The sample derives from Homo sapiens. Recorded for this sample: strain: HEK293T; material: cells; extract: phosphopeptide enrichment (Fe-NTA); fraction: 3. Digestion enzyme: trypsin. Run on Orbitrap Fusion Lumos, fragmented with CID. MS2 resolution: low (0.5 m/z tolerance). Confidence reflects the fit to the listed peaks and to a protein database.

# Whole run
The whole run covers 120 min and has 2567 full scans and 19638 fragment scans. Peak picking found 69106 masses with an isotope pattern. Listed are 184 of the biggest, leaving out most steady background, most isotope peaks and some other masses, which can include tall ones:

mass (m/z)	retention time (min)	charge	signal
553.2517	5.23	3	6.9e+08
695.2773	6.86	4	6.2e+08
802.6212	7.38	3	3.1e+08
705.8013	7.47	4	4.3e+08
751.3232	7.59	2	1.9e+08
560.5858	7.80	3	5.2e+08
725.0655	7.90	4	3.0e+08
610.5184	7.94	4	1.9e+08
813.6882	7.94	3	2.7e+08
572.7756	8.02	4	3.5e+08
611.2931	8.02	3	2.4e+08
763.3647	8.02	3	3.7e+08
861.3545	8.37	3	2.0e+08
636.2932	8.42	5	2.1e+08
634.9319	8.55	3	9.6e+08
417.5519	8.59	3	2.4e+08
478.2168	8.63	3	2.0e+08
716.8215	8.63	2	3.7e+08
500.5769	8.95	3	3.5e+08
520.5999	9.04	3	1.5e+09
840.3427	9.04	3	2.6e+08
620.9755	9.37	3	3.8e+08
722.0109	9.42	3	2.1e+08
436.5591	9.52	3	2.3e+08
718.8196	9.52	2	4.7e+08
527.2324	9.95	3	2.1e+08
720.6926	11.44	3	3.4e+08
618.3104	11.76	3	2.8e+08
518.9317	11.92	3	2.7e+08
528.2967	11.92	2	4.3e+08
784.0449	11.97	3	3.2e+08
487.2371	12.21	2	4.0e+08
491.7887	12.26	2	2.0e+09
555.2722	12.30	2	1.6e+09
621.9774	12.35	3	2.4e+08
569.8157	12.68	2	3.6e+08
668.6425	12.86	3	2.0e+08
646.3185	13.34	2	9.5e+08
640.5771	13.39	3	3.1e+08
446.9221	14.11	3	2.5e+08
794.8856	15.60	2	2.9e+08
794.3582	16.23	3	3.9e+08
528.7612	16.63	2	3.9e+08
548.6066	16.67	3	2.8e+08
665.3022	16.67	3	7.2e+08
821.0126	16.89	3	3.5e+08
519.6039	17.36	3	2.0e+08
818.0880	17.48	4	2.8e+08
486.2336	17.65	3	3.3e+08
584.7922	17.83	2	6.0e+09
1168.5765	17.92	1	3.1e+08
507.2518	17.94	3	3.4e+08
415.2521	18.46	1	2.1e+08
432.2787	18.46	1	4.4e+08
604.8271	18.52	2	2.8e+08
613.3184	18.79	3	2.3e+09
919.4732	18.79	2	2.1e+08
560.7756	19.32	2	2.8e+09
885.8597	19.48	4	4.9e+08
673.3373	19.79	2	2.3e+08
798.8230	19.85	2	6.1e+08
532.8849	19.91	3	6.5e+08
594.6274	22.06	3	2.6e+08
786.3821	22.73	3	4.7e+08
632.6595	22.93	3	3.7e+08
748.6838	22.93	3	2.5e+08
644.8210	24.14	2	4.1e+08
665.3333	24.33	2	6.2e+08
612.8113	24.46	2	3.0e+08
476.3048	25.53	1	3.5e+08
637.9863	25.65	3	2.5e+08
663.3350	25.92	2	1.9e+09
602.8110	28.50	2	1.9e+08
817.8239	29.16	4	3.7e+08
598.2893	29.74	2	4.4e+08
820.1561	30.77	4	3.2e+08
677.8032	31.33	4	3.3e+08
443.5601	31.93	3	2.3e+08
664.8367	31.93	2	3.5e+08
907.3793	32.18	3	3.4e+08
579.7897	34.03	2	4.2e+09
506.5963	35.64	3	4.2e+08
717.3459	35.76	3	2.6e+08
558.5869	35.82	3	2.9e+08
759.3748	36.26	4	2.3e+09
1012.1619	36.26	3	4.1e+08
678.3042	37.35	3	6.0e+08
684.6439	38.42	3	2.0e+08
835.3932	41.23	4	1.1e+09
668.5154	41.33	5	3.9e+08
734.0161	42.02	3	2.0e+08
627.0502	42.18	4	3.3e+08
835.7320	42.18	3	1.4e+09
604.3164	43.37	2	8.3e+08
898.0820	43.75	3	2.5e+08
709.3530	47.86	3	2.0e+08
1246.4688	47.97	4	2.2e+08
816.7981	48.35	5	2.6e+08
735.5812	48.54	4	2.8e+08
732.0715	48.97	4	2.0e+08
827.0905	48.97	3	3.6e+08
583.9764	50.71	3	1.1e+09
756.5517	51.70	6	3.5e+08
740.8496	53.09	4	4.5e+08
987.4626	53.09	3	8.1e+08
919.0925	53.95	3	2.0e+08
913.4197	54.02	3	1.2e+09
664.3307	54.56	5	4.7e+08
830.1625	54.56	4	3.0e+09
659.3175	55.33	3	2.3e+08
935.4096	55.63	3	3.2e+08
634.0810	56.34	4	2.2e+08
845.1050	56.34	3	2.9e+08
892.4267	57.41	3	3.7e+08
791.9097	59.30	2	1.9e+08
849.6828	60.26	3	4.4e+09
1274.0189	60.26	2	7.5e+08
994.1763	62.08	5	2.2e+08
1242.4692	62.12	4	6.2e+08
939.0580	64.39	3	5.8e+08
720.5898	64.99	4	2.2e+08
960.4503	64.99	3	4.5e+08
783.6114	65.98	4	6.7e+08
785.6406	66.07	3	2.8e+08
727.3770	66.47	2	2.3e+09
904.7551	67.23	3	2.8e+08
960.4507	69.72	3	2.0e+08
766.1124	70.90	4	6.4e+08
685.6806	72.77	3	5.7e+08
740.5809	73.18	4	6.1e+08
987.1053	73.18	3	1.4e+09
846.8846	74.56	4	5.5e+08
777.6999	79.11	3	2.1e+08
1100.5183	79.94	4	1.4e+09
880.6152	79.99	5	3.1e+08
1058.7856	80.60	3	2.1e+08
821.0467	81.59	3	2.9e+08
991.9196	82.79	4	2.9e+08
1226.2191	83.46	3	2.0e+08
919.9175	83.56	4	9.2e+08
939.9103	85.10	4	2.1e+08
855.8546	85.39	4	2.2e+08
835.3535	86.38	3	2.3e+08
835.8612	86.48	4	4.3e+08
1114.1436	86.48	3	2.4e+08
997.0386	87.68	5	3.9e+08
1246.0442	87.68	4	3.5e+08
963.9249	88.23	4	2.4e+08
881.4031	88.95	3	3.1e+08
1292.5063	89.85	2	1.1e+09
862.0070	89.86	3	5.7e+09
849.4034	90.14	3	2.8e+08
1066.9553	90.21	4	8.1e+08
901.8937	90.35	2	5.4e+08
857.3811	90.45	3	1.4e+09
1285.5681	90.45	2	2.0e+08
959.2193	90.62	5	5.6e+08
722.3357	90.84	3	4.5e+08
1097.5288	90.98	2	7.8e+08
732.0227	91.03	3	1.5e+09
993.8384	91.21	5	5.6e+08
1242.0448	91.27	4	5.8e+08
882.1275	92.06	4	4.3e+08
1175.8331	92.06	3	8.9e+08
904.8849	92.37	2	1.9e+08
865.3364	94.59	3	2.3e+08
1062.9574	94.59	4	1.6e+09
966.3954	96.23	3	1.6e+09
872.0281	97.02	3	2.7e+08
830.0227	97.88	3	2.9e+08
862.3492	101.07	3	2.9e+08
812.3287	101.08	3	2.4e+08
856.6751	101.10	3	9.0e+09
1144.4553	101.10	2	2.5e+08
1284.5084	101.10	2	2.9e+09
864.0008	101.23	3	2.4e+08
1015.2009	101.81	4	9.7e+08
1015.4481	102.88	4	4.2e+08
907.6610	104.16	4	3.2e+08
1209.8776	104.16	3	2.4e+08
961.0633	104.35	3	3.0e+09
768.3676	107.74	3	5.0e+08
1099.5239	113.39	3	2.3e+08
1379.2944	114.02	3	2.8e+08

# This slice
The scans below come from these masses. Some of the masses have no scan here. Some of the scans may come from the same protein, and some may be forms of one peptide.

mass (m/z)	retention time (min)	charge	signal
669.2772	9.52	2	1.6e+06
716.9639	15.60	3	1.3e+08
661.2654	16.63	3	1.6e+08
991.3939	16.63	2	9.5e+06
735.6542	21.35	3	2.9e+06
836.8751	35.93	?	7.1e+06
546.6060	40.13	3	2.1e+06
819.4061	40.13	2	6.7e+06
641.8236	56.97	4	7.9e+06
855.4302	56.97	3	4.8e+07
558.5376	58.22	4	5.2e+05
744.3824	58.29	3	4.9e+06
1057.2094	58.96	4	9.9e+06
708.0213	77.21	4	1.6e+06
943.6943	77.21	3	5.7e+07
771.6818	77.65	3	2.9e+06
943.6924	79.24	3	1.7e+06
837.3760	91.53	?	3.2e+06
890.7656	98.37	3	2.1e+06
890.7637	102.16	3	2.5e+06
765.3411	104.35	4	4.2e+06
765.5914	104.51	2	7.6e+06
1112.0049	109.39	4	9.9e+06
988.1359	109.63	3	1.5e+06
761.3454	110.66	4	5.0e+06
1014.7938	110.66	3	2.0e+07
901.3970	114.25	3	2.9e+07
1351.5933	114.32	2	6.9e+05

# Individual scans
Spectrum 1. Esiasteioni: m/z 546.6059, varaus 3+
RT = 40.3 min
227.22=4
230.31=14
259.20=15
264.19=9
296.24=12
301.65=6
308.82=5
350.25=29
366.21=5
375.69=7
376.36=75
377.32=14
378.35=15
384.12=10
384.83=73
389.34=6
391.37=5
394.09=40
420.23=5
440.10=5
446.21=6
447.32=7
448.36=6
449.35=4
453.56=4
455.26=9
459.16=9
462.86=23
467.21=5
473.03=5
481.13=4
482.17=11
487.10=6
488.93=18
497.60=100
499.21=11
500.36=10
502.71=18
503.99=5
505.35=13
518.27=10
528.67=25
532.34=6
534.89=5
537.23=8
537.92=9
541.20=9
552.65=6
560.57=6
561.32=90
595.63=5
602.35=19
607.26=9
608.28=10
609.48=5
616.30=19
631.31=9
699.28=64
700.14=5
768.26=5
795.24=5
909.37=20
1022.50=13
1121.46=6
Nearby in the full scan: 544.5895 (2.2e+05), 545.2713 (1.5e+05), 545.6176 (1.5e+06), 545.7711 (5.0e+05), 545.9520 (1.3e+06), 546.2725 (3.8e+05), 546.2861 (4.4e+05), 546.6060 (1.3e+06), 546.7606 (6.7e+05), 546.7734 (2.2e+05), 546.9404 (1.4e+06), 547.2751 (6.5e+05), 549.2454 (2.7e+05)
Putative peptide: [TMT6plex]-AT[Phospho]PSENLVPSSAR (95%)
Ion assignments:
- y4, 420.23
- y5^2 +P, 259.20
- y6 +V, 616.30
- y6^2, 308.82
- b2 +[TMT6plex]-AT[Phospho], 482.17
- b5 +PSE, 795.24
- b6 +N, 909.37
- b6^2, 455.26
- b7 +L, 1022.50
- b8 +V, 1121.46
- y5-H2O, 499.21
- b2-H3PO4, 384.12
- b3-H3PO4, 481.13
- b6-H2O^2, 446.21
- b7-H3PO4^2, 462.86
- b7-H2O^2, 502.71

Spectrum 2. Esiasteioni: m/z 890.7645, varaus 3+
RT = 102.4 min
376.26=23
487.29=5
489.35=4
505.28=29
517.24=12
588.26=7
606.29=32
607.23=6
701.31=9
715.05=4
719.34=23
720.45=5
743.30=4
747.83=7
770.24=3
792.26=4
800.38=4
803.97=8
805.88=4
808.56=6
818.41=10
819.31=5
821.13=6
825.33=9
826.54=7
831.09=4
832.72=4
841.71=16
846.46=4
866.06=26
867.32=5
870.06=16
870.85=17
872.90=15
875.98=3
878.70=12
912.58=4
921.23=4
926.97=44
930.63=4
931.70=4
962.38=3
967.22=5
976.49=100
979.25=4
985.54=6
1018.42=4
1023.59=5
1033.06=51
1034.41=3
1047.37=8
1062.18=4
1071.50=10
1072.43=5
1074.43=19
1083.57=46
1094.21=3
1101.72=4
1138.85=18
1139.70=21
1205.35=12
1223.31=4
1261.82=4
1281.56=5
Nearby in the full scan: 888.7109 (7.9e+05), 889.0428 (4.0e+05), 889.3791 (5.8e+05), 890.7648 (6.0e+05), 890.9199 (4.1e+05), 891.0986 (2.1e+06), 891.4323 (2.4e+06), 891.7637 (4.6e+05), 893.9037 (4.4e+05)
Putative peptide: [TMT6plex]-SEAPET[Phospho]PMEEEAELVLTEK[TMT6plex] (99%)
Ion assignments:
- y1 +K[TMT6plex], 376.26
- y2 +E, 505.28
- y3 +T, 606.29
- y4 +L, 719.34
- y5 +V, 818.41
- y12^2, 825.33
- b3 +[TMT6plex]-SEA, 517.24
- b5 +PE, 743.30
- b9, 1281.56
- b11^2 +EE, 770.24
- b12^2 +A, 805.88
- b14^2 +EL, 926.97
- b15^2 +V, 976.49
- b16^2 +L, 1033.06
- b17^2 +T, 1083.57
- y2-H2O, 487.29
- y3-H2O, 588.26
- y4-H2O, 701.31
- b17-H3PO4^2, 1034.41
- b17-H2O^2, 1074.43
- y3 M+1, 607.23
- y4 M+1, 720.45
- y5 M+1, 819.31

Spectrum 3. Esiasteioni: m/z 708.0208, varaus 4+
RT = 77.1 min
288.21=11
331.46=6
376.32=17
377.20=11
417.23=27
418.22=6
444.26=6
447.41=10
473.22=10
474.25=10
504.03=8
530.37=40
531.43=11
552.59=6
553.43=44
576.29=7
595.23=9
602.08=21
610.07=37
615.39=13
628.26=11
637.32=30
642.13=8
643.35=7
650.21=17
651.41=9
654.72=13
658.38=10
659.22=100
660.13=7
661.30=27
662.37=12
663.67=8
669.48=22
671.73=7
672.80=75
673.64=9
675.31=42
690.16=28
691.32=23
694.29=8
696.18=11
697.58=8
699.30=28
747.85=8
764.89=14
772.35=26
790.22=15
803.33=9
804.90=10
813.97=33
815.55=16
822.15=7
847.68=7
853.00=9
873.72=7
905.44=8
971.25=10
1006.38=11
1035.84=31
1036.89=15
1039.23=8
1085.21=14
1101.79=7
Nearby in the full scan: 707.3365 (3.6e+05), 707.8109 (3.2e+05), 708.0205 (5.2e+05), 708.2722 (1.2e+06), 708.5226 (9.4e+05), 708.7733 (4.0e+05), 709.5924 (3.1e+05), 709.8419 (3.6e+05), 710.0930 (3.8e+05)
Putative peptide: [TMT6plex]-TAAGEYDS[Phospho]VS[Phospho]ES[Phospho]EDEEMLEIR (90%)
Ion assignments:
- y2 +IR, 288.21
- y3 +E, 417.23
- y5 +ML, 661.30
- y6 +E, 790.22
- y12^2, 813.97
- b3 +[TMT6plex]-TAA, 473.22
- b5 +GE, 659.22
- y6-H2O, 772.35
- y12-H3PO4^2, 764.89
- b8-H3PO4, 1006.38
- b15-H3PO4^2, 971.25
- b16-H3PO4^2, 1035.84
- y4 or b4, 530.37
- y3 M+1, 418.22
- b5 M+1, 660.13
- y5 M+1, 662.37

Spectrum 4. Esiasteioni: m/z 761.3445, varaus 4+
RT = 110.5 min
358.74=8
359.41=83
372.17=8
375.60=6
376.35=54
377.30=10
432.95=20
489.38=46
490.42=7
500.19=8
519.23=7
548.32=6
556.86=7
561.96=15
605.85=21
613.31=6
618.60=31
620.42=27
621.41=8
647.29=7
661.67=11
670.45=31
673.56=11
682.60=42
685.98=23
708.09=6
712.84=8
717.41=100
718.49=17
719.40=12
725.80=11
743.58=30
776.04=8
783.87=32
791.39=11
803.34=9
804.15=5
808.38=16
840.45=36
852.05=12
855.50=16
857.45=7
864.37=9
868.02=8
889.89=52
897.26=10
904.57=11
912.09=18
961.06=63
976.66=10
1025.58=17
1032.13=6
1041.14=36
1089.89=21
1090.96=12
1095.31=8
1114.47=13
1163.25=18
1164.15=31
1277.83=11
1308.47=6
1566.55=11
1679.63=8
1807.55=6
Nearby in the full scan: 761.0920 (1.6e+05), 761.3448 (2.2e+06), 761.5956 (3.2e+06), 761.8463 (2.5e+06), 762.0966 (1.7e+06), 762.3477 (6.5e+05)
Putative peptide: [TMT6plex]-ELS[Phospho]EES[Phospho]EDEELQLEEFPMLK[TMT6plex] (99%)
Ion assignments:
- y1 +K[TMT6plex], 376.35
- y2 +L, 489.38
- y3 +M, 620.42
- y4 +P, 717.41
- y5 +F, 864.37
- y5^2, 432.95
- y7^2 +EE, 561.96
- y8^2 +L, 618.60
- y9^2 +Q, 682.60
- y11^2 +EL, 803.34
- y12^2 +E, 868.02
- b5, 897.26
- b8 +S[Phospho]ED, 1308.47
- b10 +EE, 1566.55
- b10^2, 783.87
- b11 +L, 1679.63
- b11^2, 840.45
- b12 +Q, 1807.55
- b12^2, 904.57
- b13^2 +L, 961.06
- b14^2 +E, 1025.58
- b15^2 +E, 1089.89
- b4-H3PO4, 670.45
- b7-H3PO4, 1095.31
- b7-H3PO4^2, 548.32
- b8-H3PO4^2, 605.85
- b11-H3PO4^2, 791.39
- b12-H3PO4^2, 855.50
- b13-H3PO4^2, 912.09
- b15-H3PO4^2, 1041.14
- b16-H3PO4^2, 1114.47
- b17-H3PO4^2, 1163.25
- b1 or y4^2, 359.41
- b14-H3PO4^2 or y6-NH3, 976.66
- b18^2 or y18-NH3^2, 1277.83
- y1 M+1, 377.30
- y2 M+1, 490.42
- y4 M+1, 718.49

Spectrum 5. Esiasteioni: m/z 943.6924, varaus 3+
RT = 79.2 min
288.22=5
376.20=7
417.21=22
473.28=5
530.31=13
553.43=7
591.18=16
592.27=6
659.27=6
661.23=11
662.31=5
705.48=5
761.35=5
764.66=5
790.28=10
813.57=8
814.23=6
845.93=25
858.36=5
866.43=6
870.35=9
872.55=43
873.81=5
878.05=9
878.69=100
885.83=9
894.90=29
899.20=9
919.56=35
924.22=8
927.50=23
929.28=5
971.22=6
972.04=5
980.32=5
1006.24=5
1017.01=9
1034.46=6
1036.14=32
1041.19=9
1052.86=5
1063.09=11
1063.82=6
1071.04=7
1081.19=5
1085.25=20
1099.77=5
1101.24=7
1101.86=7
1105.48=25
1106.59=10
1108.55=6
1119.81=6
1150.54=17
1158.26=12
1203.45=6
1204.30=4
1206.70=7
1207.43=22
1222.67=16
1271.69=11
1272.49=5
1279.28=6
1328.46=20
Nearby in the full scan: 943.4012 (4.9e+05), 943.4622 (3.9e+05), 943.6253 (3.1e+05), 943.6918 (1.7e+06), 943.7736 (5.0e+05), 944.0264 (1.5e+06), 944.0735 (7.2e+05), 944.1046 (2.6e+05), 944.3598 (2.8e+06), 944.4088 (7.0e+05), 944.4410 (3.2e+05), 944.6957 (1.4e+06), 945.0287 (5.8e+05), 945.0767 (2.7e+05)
Same neutral mass as scan 3, at another charge, but 2 min later. Recurring here: scan 3's b3, b5, y2, y3, y5, y6 and y12^2.
Putative peptide: [TMT6plex]-TAAGEYDS[Phospho]VS[Phospho]ES[Phospho]EDEEMLEIR (85%); [TMT6plex]-TAAGEY[Phospho]DSVS[Phospho]ES[Phospho]EDEEMLEIR (5%); [TMT6plex]-T[Phospho]AAGEYDSVS[Phospho]ES[Phospho]EDEEMLEIR (5%)
The fragments leave the site open.
Ion assignments under the best match:
- y2 +IR, 288.22
- y3 +E, 417.21
- y5 +ML, 661.23
- y6 +E, 790.28
- y7 +E, 919.56
- y8 +D, 1034.46
- y12^2, 813.57
- b3 +[TMT6plex]-TAA, 473.28
- b5 +GE, 659.27
- b9, 1203.45
- b16^2, 1085.25
- b19^2 +MLE, 1271.69
- b20^2 +I, 1328.46
- b9-H3PO4, 1105.48
- b15-H3PO4^2, 971.22
- b16-H3PO4^2, 1036.14
- b18-H3PO4^2, 1158.26
- b19-H3PO4^2, 1222.67
- y4 or b4, 530.31
- y17^2 or b17^2, 1150.54
- y5 M+1, 662.31
- b9-H3PO4 M+1, 1106.59
- b9 M+1, 1204.30

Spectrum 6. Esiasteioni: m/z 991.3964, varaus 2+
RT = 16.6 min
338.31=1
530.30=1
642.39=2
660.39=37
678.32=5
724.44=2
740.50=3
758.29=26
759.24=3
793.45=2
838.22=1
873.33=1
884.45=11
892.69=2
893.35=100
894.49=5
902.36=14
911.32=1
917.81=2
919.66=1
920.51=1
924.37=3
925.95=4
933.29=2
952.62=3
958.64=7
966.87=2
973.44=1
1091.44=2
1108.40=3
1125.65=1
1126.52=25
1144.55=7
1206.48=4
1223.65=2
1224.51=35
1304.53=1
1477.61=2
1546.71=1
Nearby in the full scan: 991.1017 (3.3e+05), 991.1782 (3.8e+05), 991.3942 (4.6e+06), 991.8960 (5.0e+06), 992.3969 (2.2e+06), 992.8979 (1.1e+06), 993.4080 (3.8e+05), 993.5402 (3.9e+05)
Putative peptide: [TMT6plex]-YHGHS[Phospho]MSDPGVS[Phospho]YR (95%)
Ion assignments:
- y6, 758.29
- b8, 1224.51
- b11 +PGV, 1477.61
- y6-H3PO4, 660.39
- y6-H2O, 740.50
- b5-H3PO4, 793.45
- b6-H3PO4, 924.37
- b8-H3PO4, 1126.52
- b8-H2O, 1206.48
- b9-H3PO4, 1223.65
- b12-H3PO4, 1546.71
- y6 M+1, 759.24

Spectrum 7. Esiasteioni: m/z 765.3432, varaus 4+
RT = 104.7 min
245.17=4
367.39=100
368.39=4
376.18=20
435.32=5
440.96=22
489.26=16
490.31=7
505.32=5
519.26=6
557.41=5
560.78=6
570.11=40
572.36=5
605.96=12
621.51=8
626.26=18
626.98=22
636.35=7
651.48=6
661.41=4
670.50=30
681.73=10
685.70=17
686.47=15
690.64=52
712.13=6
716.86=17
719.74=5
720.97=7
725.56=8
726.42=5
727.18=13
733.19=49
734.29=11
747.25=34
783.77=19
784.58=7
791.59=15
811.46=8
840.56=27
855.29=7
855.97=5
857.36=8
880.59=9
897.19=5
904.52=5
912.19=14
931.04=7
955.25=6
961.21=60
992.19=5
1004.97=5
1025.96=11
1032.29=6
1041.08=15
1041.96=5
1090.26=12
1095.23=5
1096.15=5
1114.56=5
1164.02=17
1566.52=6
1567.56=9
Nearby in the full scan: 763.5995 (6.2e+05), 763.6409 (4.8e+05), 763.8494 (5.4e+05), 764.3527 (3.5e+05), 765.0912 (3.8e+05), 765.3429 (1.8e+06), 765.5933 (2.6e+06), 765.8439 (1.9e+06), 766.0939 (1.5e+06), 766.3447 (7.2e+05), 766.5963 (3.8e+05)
Compared with scan 4, the neutral mass is about 15.99 Da heavier. Shared peaks include that scan's b10, b10^2, b11^2, b12^2, b13^2, b15^2, y1 and y2. Shifted by that mass, divided by the ion's charge: scan 4's y3 to 636.35, y4 to 733.19, y5 to 880.59, y5^2 to 440.96, y7^2 to 570.11.
Putative peptide: [TMT6plex]-ELS[Phospho]EES[Phospho]EDEELQLEEFPM[Oxidation]LK[TMT6plex] (99%)
Ion assignments:
- y1 +K[TMT6plex], 376.18
- y2 +L, 489.26
- y2^2, 245.17
- y3 +M[Oxidation], 636.35
- y4 +P, 733.19
- y4^2, 367.39
- y5 +F, 880.59
- y5^2, 440.96
- y6^2 +E, 505.32
- y7^2 +E, 570.11
- y8^2 +L, 626.26
- y9^2 +Q, 690.64
- y10^2 +L, 747.25
- y11^2 +E, 811.46
- b5, 897.19
- b10, 1566.52
- b10^2, 783.77
- b11^2 +L, 840.56
- b12^2 +Q, 904.52
- b13^2 +L, 961.21
- b15^2 +EE, 1090.26
- y15-H3PO4^2, 1032.29
- b7-H3PO4, 1095.23
- b8-H3PO4^2, 605.96
- b11-H3PO4^2, 791.59
- b12-H3PO4^2, 855.29
- b13-H3PO4^2, 912.19
- b15-H3PO4^2, 1041.08
- b16-H3PO4^2, 1114.56
- b4-H3PO4 or b9-H3PO4^2, 670.50
- y2 M+1, 490.31
- y4 M+1, 734.29

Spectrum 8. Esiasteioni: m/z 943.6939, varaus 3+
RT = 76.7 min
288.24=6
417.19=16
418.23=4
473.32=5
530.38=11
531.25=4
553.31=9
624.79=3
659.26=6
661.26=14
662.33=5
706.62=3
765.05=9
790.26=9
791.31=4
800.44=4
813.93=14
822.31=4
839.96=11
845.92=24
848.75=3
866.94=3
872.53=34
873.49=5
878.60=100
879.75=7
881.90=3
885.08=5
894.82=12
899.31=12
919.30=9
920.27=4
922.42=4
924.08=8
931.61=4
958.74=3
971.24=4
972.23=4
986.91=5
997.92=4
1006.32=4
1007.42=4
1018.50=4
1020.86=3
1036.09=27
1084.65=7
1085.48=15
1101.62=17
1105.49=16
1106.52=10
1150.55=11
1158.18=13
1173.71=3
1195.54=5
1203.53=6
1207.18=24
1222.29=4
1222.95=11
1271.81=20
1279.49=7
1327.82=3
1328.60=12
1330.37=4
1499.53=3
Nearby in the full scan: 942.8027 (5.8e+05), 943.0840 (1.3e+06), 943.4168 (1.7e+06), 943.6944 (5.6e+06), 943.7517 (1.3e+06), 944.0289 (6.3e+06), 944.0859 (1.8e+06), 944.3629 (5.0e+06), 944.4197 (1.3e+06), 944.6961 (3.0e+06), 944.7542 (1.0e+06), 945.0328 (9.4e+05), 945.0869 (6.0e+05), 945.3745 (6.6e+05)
Same precursor as scan 5, but 3 min earlier. Shared peaks include scan 5's b9, b19^2, y2, y3, y5, y6, y7 and y12^2.
Putative peptide: [TMT6plex]-TAAGEYDS[Phospho]VS[Phospho]ES[Phospho]EDEEMLEIR (98%)
Ion assignments:
- y2 +IR, 288.24
- y3 +E, 417.19
- y5 +ML, 661.26
- y6 +E, 790.26
- y7 +E, 919.30
- y10 +S[Phospho]ED, 1330.37
- y12^2 +S[Phospho]E, 813.93
- b3 +[TMT6plex]-TAA, 473.32
- b5 +GE, 659.26
- b6 +Y, 822.31
- b9 +DS[Phospho]V, 1203.53
- b11 +S[Phospho]E, 1499.53
- b18^2, 1207.18
- b19^2 +E, 1271.81
- b20^2 +I, 1327.82
- y12-H3PO4^2, 765.05
- b8-H3PO4, 1006.32
- b9-H3PO4, 1105.49
- b15-H3PO4^2, 971.24
- b16-H3PO4^2, 1036.09
- b18-H3PO4^2, 1158.18
- b19-H3PO4^2, 1222.95
- y4 or b4, 530.38
- b17-H3PO4^2 or y17-H3PO4^2, 1101.62
- y17^2 or b17^2, 1150.55
- y3 M+1, 418.23
- y5 M+1, 662.33
- y6 M+1, 791.31
- y7 M+1, 920.27
- b9-H3PO4 M+1, 1106.52

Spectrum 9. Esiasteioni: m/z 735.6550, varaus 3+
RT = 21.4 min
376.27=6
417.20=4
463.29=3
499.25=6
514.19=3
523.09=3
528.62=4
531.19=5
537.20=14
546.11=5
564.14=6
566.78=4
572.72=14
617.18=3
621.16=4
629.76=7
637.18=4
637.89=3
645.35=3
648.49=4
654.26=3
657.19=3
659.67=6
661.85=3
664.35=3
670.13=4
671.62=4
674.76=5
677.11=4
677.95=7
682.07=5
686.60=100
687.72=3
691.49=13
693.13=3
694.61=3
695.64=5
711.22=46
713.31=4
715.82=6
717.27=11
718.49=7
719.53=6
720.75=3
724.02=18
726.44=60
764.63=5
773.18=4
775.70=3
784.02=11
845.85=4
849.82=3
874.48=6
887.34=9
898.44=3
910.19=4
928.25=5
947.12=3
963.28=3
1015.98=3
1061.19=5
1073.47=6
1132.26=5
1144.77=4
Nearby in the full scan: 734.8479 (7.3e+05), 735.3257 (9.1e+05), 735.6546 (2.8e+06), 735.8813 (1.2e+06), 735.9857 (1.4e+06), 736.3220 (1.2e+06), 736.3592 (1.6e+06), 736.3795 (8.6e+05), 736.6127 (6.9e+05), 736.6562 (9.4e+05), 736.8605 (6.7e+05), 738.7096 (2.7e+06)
Putative peptide: [TMT6plex]-QASEQNWANYS[Phospho]AEQNR (98%)
Ion assignments:
- y3 +QNR, 417.20
- y4 +E, 546.11
- y5 +A, 617.18
- y6 +S[Phospho], 784.02
- y8 +NY, 1061.19
- y8^2, 531.19
- y9 +A, 1132.26
- y9^2, 566.78
- y11^2 +NW, 717.27
- b4, 645.35
- b5 +Q, 773.18
- b6 +N, 887.34
- b7 +W, 1073.47
- b7^2, 537.20
- b8^2 +A, 572.72
- b10^2 +NY, 711.22

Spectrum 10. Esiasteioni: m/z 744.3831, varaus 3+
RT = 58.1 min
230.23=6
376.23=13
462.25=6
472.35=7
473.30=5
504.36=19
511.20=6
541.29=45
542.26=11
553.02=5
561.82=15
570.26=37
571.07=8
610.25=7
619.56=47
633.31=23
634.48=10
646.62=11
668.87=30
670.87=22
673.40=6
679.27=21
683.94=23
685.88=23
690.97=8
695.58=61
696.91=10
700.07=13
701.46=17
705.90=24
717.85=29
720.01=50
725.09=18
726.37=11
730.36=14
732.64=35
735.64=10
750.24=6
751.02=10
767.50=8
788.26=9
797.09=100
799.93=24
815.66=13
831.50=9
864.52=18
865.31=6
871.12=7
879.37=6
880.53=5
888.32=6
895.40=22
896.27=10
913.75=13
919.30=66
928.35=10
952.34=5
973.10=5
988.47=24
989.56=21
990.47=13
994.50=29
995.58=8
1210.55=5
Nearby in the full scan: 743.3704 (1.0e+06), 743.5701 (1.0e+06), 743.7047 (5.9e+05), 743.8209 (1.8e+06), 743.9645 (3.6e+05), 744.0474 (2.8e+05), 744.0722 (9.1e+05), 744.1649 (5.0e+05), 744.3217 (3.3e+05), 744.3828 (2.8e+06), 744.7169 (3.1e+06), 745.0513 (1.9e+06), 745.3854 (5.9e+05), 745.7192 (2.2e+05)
Putative peptide: [TMT6plex]-IES[Phospho]PERTDVYVEQK[TMT6plex] (99%)
Ion assignments:
- y1 +K[TMT6plex], 376.23
- y2 +Q, 504.36
- y3 +E, 633.31
- y4 +V, 732.64
- y5 +Y, 895.40
- y6 +V, 994.50
- y8 +TD, 1210.55
- y9^2 +R, 683.94
- y11^2 +PE, 797.09
- b2 +[TMT6plex]-IE, 472.35
- b6^2, 511.20
- b7^2 +T, 561.82
- b8^2 +D, 619.56
- b9^2 +V, 668.87
- b10^2 +Y, 750.24
- b11^2 +V, 799.93
- b12^2 +E, 864.52
- b13^2 +Q, 928.35
- y12-H3PO4^2, 831.50
- b3-H3PO4, 541.29
- b5-H3PO4, 767.50
- b6-H3PO4^2, 462.25
- b8-H3PO4^2, 570.26
- b8-H2O^2, 610.25
- b10-H3PO4^2, 701.46
- b12-H3PO4^2, 815.66
- b13-H3PO4^2, 879.37
- b13-H2O^2, 919.30
- b3-H3PO4 M+1, 542.26
- y3 M+1, 634.48
- y5 M+1, 896.27
- y6 M+1, 995.58

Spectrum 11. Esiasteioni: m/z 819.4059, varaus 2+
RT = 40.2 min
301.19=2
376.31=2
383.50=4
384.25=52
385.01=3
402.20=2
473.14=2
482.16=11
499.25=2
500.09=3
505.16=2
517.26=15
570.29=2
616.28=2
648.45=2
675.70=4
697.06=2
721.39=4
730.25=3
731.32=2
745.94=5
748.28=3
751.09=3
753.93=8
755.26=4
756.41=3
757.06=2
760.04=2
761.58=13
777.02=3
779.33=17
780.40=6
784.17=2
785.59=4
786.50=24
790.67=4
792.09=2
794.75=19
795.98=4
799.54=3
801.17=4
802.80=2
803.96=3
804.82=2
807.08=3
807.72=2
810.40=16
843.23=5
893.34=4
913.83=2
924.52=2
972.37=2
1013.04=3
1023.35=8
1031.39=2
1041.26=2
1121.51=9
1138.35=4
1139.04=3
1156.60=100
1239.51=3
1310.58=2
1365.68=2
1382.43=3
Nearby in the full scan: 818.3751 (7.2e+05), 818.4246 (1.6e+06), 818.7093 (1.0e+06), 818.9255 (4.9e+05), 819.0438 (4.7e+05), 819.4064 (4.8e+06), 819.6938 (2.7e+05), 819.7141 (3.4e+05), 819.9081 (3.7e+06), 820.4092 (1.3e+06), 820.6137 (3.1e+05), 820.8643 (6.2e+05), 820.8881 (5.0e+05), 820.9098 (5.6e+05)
Putative peptide: [TMT6plex]-AT[Phospho]PSENLVPSSAR (98%)
Ion assignments:
- y5, 517.26
- y11, 1156.60
- b1 +[TMT6plex]-A, 301.19
- b2 +T[Phospho], 482.16
- b8, 1121.51
- y4-H2O, 402.20
- y5-H2O, 499.25
- y12-H3PO4, 1239.51
- b2-H3PO4, 384.25
- b7-H3PO4, 924.52
- b12-H3PO4, 1365.68
- prec-H2O^2, 810.40

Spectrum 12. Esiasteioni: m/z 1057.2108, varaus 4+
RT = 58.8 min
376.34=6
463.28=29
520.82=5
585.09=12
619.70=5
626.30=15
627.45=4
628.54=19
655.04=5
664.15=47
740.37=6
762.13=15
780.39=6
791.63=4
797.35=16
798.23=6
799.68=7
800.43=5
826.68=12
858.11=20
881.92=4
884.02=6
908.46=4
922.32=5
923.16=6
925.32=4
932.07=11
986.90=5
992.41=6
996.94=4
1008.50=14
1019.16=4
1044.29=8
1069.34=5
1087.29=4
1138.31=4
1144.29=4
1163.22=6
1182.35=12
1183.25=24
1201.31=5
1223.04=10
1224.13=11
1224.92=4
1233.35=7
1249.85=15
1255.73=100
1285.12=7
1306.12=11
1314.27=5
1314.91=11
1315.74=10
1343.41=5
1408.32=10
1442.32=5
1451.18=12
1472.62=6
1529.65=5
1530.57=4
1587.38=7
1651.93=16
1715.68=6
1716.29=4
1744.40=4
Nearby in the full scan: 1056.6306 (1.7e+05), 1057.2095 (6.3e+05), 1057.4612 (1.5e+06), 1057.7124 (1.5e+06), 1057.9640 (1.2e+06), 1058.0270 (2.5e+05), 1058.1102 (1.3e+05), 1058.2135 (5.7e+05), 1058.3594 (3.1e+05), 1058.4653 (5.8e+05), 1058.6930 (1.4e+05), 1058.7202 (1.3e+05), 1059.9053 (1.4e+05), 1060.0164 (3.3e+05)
Putative peptide: [TMT6plex]-REPGGWGAGASAPVEDDS[Phospho]DAETYGEENDEQGNYSK[TMT6plex] (80%); [TMT6plex]-REPGGWGAGASAPVEDDSDAET[Phospho]YGEENDEQGNYSK[TMT6plex] (10%); [TMT6plex]-REPGGWGAGASAPVEDDSDAETY[Phospho]GEENDEQGNYSK[TMT6plex] (10%)
The fragments leave the site open.
Ion assignments under the best match:
- y1 +K[TMT6plex], 376.34
- y2 +S, 463.28
- y3 +Y, 626.30
- y4 +N, 740.37
- y5 +G, 797.35
- y6 +Q, 925.32
- y14^2, 932.07
- b8^2, 520.82
- b11 +GAS, 1255.73
- b11^2, 628.54
- b12^2 +A, 664.15
- b14^2 +PV, 762.13
- b15 +E, 1651.93
- b15^2, 826.68
- b16^2 +D, 884.02
- b21^2, 1182.35
- b23^2 +TY, 1314.91
- y5-NH3, 780.39
- y6-NH3, 908.46
- b22-H2O^2, 1224.13
- b10^2 or y8^2, 585.09
- y3 M+1, 627.45
- y5 M+1, 798.23

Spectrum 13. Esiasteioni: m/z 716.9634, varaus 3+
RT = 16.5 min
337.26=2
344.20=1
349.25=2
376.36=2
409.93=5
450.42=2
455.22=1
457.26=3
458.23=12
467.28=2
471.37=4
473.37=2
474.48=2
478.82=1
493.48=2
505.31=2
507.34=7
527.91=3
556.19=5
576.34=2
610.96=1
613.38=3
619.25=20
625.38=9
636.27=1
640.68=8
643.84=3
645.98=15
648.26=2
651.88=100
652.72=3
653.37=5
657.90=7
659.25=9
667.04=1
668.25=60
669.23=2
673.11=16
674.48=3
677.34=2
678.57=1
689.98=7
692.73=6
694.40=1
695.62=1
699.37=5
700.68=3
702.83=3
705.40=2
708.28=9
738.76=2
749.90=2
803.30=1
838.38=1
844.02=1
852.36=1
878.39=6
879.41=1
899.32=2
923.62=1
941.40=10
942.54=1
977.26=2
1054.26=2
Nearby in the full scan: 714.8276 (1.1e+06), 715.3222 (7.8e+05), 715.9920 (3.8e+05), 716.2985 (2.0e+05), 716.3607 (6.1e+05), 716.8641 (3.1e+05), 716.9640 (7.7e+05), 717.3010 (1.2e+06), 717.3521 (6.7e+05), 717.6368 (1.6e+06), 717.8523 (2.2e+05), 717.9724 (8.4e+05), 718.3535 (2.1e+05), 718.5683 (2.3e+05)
Putative peptide: unidentified

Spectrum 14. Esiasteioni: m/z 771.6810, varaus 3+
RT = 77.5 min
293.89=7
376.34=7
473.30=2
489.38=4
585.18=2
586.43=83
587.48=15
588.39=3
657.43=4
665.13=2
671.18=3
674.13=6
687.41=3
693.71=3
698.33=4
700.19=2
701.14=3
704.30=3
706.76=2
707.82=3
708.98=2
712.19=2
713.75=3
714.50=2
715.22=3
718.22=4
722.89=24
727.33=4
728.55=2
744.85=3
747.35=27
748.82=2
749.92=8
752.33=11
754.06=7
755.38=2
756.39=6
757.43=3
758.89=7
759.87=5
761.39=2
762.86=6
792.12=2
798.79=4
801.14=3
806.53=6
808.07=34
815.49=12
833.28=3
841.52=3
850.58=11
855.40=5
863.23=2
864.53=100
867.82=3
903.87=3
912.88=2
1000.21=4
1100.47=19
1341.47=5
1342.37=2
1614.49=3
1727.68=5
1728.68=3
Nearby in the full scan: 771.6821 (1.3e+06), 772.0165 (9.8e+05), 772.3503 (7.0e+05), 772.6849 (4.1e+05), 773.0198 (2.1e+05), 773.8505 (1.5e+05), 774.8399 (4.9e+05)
Putative peptide: [TMT6plex]-SS[Phospho]FSS[Phospho]DPDESEGIPLK[TMT6plex] (50%); [TMT6plex]-S[Phospho]SFSS[Phospho]DPDESEGIPLK[TMT6plex] (20%); [TMT6plex]-SSFS[Phospho]S[Phospho]DPDESEGIPLK[TMT6plex] (20%)
The fragments leave the site open.
Ion assignments under the best match:
- y1 +K[TMT6plex], 376.34
- y2 +L, 489.38
- y3 +P, 586.43
- y3^2, 293.89
- y10^2, 657.43
- b4, 718.22
- b6 +S[Phospho]D, 1000.21
- b9 +PDE, 1341.47
- b9^2, 671.18
- b12 +SEG, 1614.49
- b12^2, 808.07
- b13 +I, 1727.68
- b13^2, 864.53
- b14^2 +P, 912.88
- b12-H3PO4^2, 758.89
- b13-H3PO4^2, 815.49
- b13-H2O^2, 855.40
- b14-H2O^2, 903.87
- y3 M+1, 587.48
- b9 M+1, 1342.37
- b13 M+1, 1728.68

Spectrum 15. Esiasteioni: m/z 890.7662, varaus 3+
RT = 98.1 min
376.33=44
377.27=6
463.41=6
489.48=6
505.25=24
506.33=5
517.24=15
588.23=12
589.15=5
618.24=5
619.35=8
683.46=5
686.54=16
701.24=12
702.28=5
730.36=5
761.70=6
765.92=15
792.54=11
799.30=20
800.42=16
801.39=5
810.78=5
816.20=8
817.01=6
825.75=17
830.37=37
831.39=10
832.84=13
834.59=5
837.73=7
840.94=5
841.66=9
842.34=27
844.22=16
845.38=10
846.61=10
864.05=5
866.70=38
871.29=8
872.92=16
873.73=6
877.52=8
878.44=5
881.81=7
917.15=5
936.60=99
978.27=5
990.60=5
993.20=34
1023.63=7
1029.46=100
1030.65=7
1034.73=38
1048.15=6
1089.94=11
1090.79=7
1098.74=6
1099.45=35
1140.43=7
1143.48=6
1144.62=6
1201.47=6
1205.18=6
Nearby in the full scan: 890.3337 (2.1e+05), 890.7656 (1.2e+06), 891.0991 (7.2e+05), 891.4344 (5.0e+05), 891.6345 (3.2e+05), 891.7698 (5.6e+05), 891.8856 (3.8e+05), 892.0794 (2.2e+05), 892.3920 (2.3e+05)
Same precursor as scan 2, but 4 min earlier. A modification may sit on another residue here, which would move the fragments between the two sites. Recurring here: that scan's b3, y1 and y2.
Putative peptide: [TMT6plex]-SEAPETPMEEEAELVLT[Phospho]EK[TMT6plex] (99%)
Ion assignments:
- y1 +K[TMT6plex], 376.33
- y2 +E, 505.25
- y4 +LT[Phospho], 799.30
- y7 +ELV, 1140.43
- y15^2, 1029.46
- b3 +[TMT6plex]-SEA, 517.24
- b6 +PET, 844.22
- b9 +PME, 1201.47
- b11^2 +EE, 730.36
- b12^2 +A, 765.92
- b13^2 +E, 830.37
- b15^2 +LV, 936.60
- b16^2 +L, 993.20
- y3-H3PO4, 588.23
- y4-H3PO4, 701.24
- b17-H3PO4^2, 1034.73
- b18-H3PO4^2, 1099.45
- y10-H3PO4^2 or y3, 686.54
- y1 M+1, 377.27
- y3-H3PO4 M+1, 589.15
- y4-H3PO4 M+1, 702.28
- b6 M+1, 845.38

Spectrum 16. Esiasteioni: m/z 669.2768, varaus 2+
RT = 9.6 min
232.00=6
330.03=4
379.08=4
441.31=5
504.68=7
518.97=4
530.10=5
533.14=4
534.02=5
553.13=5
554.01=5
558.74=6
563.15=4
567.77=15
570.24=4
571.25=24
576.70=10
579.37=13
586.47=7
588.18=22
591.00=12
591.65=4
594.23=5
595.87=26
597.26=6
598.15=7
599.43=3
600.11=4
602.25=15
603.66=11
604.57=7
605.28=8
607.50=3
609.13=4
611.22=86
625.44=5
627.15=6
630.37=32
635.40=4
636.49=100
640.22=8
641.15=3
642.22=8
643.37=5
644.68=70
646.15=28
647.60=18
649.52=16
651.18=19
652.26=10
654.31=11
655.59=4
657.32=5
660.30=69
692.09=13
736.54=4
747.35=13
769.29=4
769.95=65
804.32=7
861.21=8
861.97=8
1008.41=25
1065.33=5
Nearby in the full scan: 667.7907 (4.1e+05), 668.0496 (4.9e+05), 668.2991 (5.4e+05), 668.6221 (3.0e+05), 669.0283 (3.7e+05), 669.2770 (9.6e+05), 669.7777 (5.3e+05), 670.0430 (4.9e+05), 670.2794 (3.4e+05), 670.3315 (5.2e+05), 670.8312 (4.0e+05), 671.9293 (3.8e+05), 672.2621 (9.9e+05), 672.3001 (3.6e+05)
Putative peptide: [TMT6plex]-LSSETGGM[Oxidation]GS[Phospho]S (75%); [TMT6plex]-LSSETGGM[Oxidation]GSS[Phospho] (20%)
The fragments leave the site open.
Ion assignments under the best match:
- y3 +GS[Phospho]S, 330.03
- y5 +GM[Oxidation], 534.02
- y6 +G, 591.00
- y7 +T, 692.09
- b4, 646.15
- b5 +T, 747.35
- b6 +G, 804.32
- b8 +GM[Oxidation], 1008.41
- b9 +G, 1065.33
- y3-H3PO4, 232.00
- y4-H3PO4, 379.08
- y7-H3PO4, 594.23
- prec-H2O^2, 660.30

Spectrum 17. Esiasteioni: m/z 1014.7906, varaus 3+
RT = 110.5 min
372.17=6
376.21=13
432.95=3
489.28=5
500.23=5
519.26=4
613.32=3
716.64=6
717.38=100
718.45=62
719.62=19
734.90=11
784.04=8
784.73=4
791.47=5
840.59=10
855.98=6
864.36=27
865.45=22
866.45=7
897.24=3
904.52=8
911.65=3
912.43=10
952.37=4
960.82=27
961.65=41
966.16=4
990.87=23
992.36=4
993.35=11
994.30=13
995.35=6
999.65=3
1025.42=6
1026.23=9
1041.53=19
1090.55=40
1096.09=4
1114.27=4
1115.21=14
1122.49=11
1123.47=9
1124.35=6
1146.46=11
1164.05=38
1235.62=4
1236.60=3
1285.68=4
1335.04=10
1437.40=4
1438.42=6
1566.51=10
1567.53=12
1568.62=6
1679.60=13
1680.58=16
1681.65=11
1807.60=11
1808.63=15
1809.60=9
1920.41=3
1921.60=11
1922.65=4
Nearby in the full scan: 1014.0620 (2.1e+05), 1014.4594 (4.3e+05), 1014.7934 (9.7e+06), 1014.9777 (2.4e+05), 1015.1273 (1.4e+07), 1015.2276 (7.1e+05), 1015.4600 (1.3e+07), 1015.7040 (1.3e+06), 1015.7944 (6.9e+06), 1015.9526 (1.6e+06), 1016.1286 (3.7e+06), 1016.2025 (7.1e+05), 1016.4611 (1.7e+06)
Same neutral mass as scan 4, at another charge and at about the same time. The peaks in common include scan 4's b12^2, b13^2, b14^2, y1, y2, y4, y5 and y5^2.
Putative peptide: [TMT6plex]-ELS[Phospho]EES[Phospho]EDEELQLEEFPMLK[TMT6plex] (99%)
Ion assignments:
- y1 +K[TMT6plex], 376.21
- y2 +L, 489.28
- y4 +PM, 717.38
- y5 +F, 864.36
- y5^2, 432.95
- y6 +E, 993.35
- y7 +E, 1122.49
- y8 +L, 1235.62
- b5, 897.24
- b9, 1437.40
- b10 +E, 1566.51
- b10^2, 784.04
- b11 +L, 1679.60
- b11^2, 840.59
- b12 +Q, 1807.60
- b12^2, 904.52
- b13^2 +L, 960.82
- b14^2 +E, 1025.42
- b10-H3PO4^2, 734.90
- b11-H3PO4^2, 791.47
- b16-H3PO4^2, 1114.27
- y7 M+1, 1123.47
- y8 M+1, 1236.60
- b10 M+1, 1567.53
- b11 M+1, 1680.58
- b12 M+1, 1808.63

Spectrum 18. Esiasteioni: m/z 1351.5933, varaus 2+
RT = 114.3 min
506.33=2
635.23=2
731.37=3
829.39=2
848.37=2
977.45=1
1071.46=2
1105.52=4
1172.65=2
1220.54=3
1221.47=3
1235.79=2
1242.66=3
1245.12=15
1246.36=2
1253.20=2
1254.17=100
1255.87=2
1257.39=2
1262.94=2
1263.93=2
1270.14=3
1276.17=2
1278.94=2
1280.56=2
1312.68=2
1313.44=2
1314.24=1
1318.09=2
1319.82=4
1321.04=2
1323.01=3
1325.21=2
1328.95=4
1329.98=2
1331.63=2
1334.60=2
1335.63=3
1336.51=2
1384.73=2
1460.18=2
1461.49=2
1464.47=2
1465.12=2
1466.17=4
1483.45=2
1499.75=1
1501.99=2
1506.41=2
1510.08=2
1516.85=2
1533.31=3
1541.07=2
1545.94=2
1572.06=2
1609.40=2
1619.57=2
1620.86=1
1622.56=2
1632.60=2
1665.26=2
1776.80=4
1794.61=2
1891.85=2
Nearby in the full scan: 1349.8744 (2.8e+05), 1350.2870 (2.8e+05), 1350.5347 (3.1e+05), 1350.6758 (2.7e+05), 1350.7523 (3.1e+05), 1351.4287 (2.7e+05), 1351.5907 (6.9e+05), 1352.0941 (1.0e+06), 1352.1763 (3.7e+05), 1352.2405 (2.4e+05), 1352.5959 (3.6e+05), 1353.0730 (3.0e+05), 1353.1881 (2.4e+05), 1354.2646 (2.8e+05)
Putative peptide: [TMT6plex]-FLGS[Phospho]DLES[Phospho]EDDEELVEAFLR (90%)
Ion assignments:
- y5, 635.23
- y9, 1105.52
- y11 +DD, 1335.63
- b5-H3PO4, 731.37
- b8-NH3, 1221.47
- y11 M+1, 1336.51

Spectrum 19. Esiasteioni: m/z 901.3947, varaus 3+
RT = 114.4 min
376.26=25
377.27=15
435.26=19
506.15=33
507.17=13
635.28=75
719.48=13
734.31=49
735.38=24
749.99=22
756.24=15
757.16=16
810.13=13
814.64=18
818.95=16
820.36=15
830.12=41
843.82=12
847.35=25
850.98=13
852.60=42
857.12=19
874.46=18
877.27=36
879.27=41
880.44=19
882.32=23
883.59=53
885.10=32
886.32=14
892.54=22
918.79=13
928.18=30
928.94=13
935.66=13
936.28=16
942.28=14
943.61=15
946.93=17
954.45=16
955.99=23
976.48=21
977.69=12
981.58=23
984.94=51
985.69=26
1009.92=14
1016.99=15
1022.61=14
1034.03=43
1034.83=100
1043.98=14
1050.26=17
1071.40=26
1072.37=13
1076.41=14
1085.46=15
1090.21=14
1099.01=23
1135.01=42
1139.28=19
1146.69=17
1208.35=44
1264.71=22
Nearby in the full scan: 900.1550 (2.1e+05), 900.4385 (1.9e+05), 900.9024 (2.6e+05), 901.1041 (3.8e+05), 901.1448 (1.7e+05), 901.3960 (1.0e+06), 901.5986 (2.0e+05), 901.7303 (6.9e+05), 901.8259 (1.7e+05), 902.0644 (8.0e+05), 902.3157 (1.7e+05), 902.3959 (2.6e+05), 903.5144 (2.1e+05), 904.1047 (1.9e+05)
Putative peptide: [TMT6plex]-FLGS[Phospho]DLES[Phospho]EDDEELVEAFLR (90%)
Ion assignments:
- y3 +FLR, 435.26
- y4 +A, 506.15
- y5 +E, 635.28
- y6 +V, 734.31
- y7 +L, 847.35
- y8 +E, 976.48
- b6, 942.28
- b7 +E, 1071.40
- b13^2, 928.18
- b14^2 +L, 984.94
- b15^2 +V, 1034.83
- b16^2 +E, 1099.01
- b18^2 +AF, 1208.35
- b19^2 +L, 1264.71
- b13-H3PO4^2, 879.27
- b17-H3PO4^2, 1085.46
- y4 M+1, 507.17
- y6 M+1, 735.38
- b7 M+1, 1072.37

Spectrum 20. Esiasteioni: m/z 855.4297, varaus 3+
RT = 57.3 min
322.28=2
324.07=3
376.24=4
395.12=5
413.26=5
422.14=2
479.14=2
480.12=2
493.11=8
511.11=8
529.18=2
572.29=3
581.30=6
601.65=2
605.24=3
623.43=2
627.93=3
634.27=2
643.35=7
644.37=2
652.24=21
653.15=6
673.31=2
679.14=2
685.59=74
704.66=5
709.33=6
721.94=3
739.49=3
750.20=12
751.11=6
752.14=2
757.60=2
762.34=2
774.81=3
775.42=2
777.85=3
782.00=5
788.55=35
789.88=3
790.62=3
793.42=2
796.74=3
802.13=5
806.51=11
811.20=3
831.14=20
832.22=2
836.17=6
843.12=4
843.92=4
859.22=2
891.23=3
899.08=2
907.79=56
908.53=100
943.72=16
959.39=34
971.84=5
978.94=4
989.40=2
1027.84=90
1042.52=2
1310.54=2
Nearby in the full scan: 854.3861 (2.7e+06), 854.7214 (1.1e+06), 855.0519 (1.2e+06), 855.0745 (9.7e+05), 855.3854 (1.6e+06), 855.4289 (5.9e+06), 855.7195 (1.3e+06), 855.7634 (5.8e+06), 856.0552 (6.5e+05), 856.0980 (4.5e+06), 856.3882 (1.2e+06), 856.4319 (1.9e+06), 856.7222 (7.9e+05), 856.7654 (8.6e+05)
Putative peptide: [Acetyl]-S[Phospho]ETAPAAPAAPAPAEK[TMT6plex]T[Phospho]PVK[TMT6plex] (85%); [Acetyl]-SET[Phospho]APAAPAAPAPAEK[TMT6plex]T[Phospho]PVK[TMT6plex] (10%)
The fragments leave the site open.
Ion assignments under the best match:
- y1 +K[TMT6plex], 376.24
- y3 +PV, 572.29
- y10^2, 788.55
- y13^2 +PAA, 907.79
- y14^2 +A, 943.72
- y16^2 +PA, 1027.84
- y16^3, 685.59
- b4, 511.11
- b7 +PAA, 750.20
- b10 +PAA, 989.40
- b13^2 +PAP, 627.93
- y10-H3PO4^2, 739.49
- b4-H3PO4, 413.26
- b4-H2O, 493.11
- b6-H3PO4, 581.30
- b7-H3PO4, 652.24
- b7-H3PO4 M+1, 653.15
- b7 M+1, 751.11

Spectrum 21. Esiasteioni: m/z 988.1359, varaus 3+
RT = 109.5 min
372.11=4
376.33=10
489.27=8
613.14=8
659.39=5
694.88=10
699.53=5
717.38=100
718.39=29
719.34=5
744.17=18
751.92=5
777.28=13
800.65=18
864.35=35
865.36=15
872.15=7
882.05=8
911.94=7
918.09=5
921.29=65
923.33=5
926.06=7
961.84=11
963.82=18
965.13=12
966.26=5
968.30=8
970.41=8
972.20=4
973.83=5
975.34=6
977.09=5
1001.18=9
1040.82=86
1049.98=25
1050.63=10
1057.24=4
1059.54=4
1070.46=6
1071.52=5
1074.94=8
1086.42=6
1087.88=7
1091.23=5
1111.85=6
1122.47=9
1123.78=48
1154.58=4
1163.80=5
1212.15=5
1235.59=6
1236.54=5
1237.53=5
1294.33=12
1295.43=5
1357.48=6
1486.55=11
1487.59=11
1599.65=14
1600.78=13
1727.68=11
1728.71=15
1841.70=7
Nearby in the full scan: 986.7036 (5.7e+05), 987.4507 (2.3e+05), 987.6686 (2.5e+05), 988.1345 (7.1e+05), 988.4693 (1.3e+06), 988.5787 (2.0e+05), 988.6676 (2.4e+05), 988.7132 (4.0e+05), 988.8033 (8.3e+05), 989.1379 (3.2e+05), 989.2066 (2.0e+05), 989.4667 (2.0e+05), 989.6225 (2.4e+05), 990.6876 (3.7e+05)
Against scan 4, this peptide measures about 79.96 Da lighter. The peaks in common include scan 4's y1, y2 and y4. Moved by the same mass, divided by the ion's charge: that scan's b10 to 1486.55, b10^2 to 744.17, b11 to 1599.65, b11^2 to 800.65, b12 to 1727.68.
Putative peptide: [TMT6plex]-ELS[Phospho]EESEDEELQLEEFPMLK[TMT6plex] (60%); [TMT6plex]-ELSEES[Phospho]EDEELQLEEFPMLK[TMT6plex] (30%)
The fragments leave the site open.
Ion assignments under the best match:
- y1 +K[TMT6plex], 376.33
- y2 +L, 489.27
- y4 +PM, 717.38
- y7 +EEF, 1122.47
- y8 +L, 1235.59
- b9, 1357.48
- b10 +E, 1486.55
- b10^2, 744.17
- b11 +L, 1599.65
- b11^2, 800.65
- b12 +Q, 1727.68
- b13^2 +L, 921.29
- b15^2 +EE, 1049.98
- b16^2 +F, 1123.78
- b19^2 +PML, 1294.33
- y4-H2O, 699.53
- b10-H3PO4^2, 694.88
- b13-H3PO4^2, 872.15
- b13-H2O^2, 911.94
- b15-H3PO4^2, 1001.18
- b15-H2O^2, 1040.82
- b16-H3PO4^2, 1074.94
- y5 or b12^2, 864.35
- y4 M+1, 718.39
- y8 M+1, 1236.54
- b10 M+1, 1487.59
- b11 M+1, 1600.78

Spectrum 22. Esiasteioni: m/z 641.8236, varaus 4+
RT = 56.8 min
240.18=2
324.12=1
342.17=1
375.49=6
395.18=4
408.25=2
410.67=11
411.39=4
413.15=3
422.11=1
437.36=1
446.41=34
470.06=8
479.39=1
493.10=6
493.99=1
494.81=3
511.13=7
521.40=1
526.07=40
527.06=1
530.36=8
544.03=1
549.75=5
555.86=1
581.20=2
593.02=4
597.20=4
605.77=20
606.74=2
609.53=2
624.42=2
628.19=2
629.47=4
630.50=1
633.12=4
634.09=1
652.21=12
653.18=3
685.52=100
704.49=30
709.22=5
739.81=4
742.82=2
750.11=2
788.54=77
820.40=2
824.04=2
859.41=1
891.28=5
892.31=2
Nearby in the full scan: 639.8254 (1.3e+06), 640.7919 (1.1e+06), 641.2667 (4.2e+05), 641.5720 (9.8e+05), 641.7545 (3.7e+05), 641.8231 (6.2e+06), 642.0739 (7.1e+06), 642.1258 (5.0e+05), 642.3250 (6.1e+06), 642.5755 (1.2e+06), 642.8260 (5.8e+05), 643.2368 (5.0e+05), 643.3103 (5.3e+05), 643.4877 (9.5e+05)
Same neutral mass as scan 20, at another charge. Shared peaks include that scan's b4, y10^2 and y16^3.
Putative peptide: [Acetyl]-S[Phospho]ETAPAAPAAPAPAEK[TMT6plex]T[Phospho]PVK[TMT6plex] (90%); [Acetyl]-SET[Phospho]APAAPAAPAPAEK[TMT6plex]T[Phospho]PVK[TMT6plex] (10%)
The fragments leave the site open.
Ion assignments under the best match:
- y8^2, 704.49
- y10^2 +PA, 788.54
- y10^3, 526.07
- y13^3 +PAA, 605.77
- y16^3 +PAA, 685.52
- b4, 511.13
- b4-H3PO4, 413.15
- b4-H2O, 493.10
- b6-H3PO4, 581.20
- b7-H3PO4, 652.21
- b9-H3PO4^2, 410.67
- b10-H3PO4, 891.28
- b10-H3PO4^2, 446.41
- b11-H3PO4^2, 494.81
- b12-H3PO4^2, 530.36
- b4-H2O M+1, 493.99
- b7-H3PO4 M+1, 653.18
- b10-H3PO4 M+1, 892.31

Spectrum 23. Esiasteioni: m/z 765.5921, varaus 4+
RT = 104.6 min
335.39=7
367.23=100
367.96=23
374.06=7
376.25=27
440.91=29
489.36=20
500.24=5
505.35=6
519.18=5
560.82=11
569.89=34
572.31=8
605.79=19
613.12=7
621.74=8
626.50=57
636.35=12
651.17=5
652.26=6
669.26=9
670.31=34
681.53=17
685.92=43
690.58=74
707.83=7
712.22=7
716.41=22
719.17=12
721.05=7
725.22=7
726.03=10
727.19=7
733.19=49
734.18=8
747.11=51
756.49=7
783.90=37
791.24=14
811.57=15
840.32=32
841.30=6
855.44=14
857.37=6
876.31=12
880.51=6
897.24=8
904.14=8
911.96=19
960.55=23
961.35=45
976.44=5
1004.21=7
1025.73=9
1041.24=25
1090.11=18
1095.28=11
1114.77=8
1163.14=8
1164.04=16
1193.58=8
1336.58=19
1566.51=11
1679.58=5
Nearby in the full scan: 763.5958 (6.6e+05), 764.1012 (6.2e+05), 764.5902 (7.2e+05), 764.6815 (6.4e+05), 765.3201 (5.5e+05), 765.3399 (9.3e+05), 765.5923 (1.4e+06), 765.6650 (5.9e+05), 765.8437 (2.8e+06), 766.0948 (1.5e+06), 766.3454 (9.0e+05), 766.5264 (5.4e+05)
Putative peptide: [TMT6plex]-ELS[Phospho]EES[Phospho]EDEELQLEEFPM[Oxidation]LK[TMT6plex] via the M+1 peak (99%)
Ion assignments:
- y1 +K[TMT6plex], 376.25
- y2 +L, 489.36
- y3 +M[Oxidation], 636.35
- y4 +P, 733.19
- y4^2, 367.23
- y5 +F, 880.51
- y5^2, 440.91
- y6^2 +E, 505.35
- y7^2 +E, 569.89
- y8^2 +L, 626.50
- y9^2 +Q, 690.58
- y10^2 +L, 747.11
- y11^2 +E, 811.57
- y12^2 +E, 876.31
- b5, 897.24
- b7 +S[Phospho]E, 1193.58
- b10 +DEE, 1566.51
- b10^2, 783.90
- b11 +L, 1679.58
- b11^2, 840.32
- b13^2 +QL, 961.35
- b14^2 +E, 1025.73
- b15^2 +E, 1090.11
- y4-NH3, 716.41
- b4-H3PO4, 670.31
- b7-H3PO4, 1095.28
- b8-H3PO4^2, 605.79
- b11-H3PO4^2, 791.24
- b12-H3PO4^2, 855.44
- b13-H3PO4^2, 911.96
- b14-H3PO4^2, 976.44
- b15-H3PO4^2, 1041.24
- b16-H3PO4^2, 1114.77
- b17-H3PO4^2, 1163.14
- y4 M+1, 734.18

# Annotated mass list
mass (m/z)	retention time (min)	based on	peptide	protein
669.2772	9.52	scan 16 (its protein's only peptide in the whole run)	[TMT6plex]-LSSETGGM[Oxidation]GS[Phospho]S (site uncertain)	PCBP2 (rests on one peptide)
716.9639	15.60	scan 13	no label	-
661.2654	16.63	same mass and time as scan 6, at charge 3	[TMT6plex]-YHGHS[Phospho]MSDPGVS[Phospho]YR	PDHA1 (or a close relative)
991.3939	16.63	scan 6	[TMT6plex]-YHGHS[Phospho]MSDPGVS[Phospho]YR	PDHA1 (or a close relative)
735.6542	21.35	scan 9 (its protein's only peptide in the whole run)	[TMT6plex]-QASEQNWANYS[Phospho]AEQNR	GJA1 (rests on one peptide)
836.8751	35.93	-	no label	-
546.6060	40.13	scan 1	[TMT6plex]-AT[Phospho]PSENLVPSSAR	CPSF7
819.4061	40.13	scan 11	[TMT6plex]-AT[Phospho]PSENLVPSSAR	CPSF7
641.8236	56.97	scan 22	[Acetyl]-S[Phospho]ETAPAAPAAPAPAEK[TMT6plex]T[Phospho]PVK[TMT6plex] (site uncertain)	H1-4
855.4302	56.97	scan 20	[Acetyl]-S[Phospho]ETAPAAPAAPAPAEK[TMT6plex]T[Phospho]PVK[TMT6plex] (site uncertain)	H1-4
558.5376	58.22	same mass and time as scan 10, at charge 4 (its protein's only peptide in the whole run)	[TMT6plex]-IES[Phospho]PERTDVYVEQK[TMT6plex]	ZBTB34 (rests on one peptide)
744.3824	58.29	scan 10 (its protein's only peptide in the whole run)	[TMT6plex]-IES[Phospho]PERTDVYVEQK[TMT6plex]	ZBTB34 (rests on one peptide)
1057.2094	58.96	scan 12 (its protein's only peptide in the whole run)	[TMT6plex]-REPGGWGAGASAPVEDDS[Phospho]DAETYGEENDEQGNYSK[TMT6plex] (site uncertain)	AVEN (rests on one peptide)
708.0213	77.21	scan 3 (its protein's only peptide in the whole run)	[TMT6plex]-TAAGEYDS[Phospho]VS[Phospho]ES[Phospho]EDEEMLEIR	GTPBP4 (rests on one peptide)
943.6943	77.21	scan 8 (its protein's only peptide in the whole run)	[TMT6plex]-TAAGEYDS[Phospho]VS[Phospho]ES[Phospho]EDEEMLEIR	GTPBP4 (rests on one peptide)
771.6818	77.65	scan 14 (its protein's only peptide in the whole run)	[TMT6plex]-SS[Phospho]FSS[Phospho]DPDESEGIPLK[TMT6plex] (site uncertain)	MKI67 (rests on one peptide)
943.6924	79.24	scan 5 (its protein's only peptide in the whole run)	[TMT6plex]-TAAGEYDS[Phospho]VS[Phospho]ES[Phospho]EDEEMLEIR (site uncertain)	GTPBP4 (rests on one peptide)
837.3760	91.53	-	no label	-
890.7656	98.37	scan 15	[TMT6plex]-SEAPETPMEEEAELVLT[Phospho]EK[TMT6plex]	RRP12
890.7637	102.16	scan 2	[TMT6plex]-SEAPET[Phospho]PMEEEAELVLTEK[TMT6plex]	RRP12
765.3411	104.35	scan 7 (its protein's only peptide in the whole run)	[TMT6plex]-ELS[Phospho]EES[Phospho]EDEELQLEEFPM[Oxidation]LK[TMT6plex]	DNAJC2 (rests on one peptide)
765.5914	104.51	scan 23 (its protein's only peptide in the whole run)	[TMT6plex]-ELS[Phospho]EES[Phospho]EDEELQLEEFPM[Oxidation]LK[TMT6plex] via the M+1 peak	DNAJC2 (rests on one peptide)
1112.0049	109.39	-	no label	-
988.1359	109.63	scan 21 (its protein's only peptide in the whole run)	[TMT6plex]-ELS[Phospho]EESEDEELQLEEFPMLK[TMT6plex] (site uncertain)	DNAJC2 (rests on one peptide)
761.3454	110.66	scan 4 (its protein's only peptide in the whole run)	[TMT6plex]-ELS[Phospho]EES[Phospho]EDEELQLEEFPMLK[TMT6plex]	DNAJC2 (rests on one peptide)
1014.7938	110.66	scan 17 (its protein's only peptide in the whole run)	[TMT6plex]-ELS[Phospho]EES[Phospho]EDEELQLEEFPMLK[TMT6plex]	DNAJC2 (rests on one peptide)
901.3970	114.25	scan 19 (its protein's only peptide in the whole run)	[TMT6plex]-FLGS[Phospho]DLES[Phospho]EDDEELVEAFLR	CCDC8 (rests on one peptide)
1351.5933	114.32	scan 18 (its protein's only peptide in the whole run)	[TMT6plex]-FLGS[Phospho]DLES[Phospho]EDDEELVEAFLR	CCDC8 (rests on one peptide)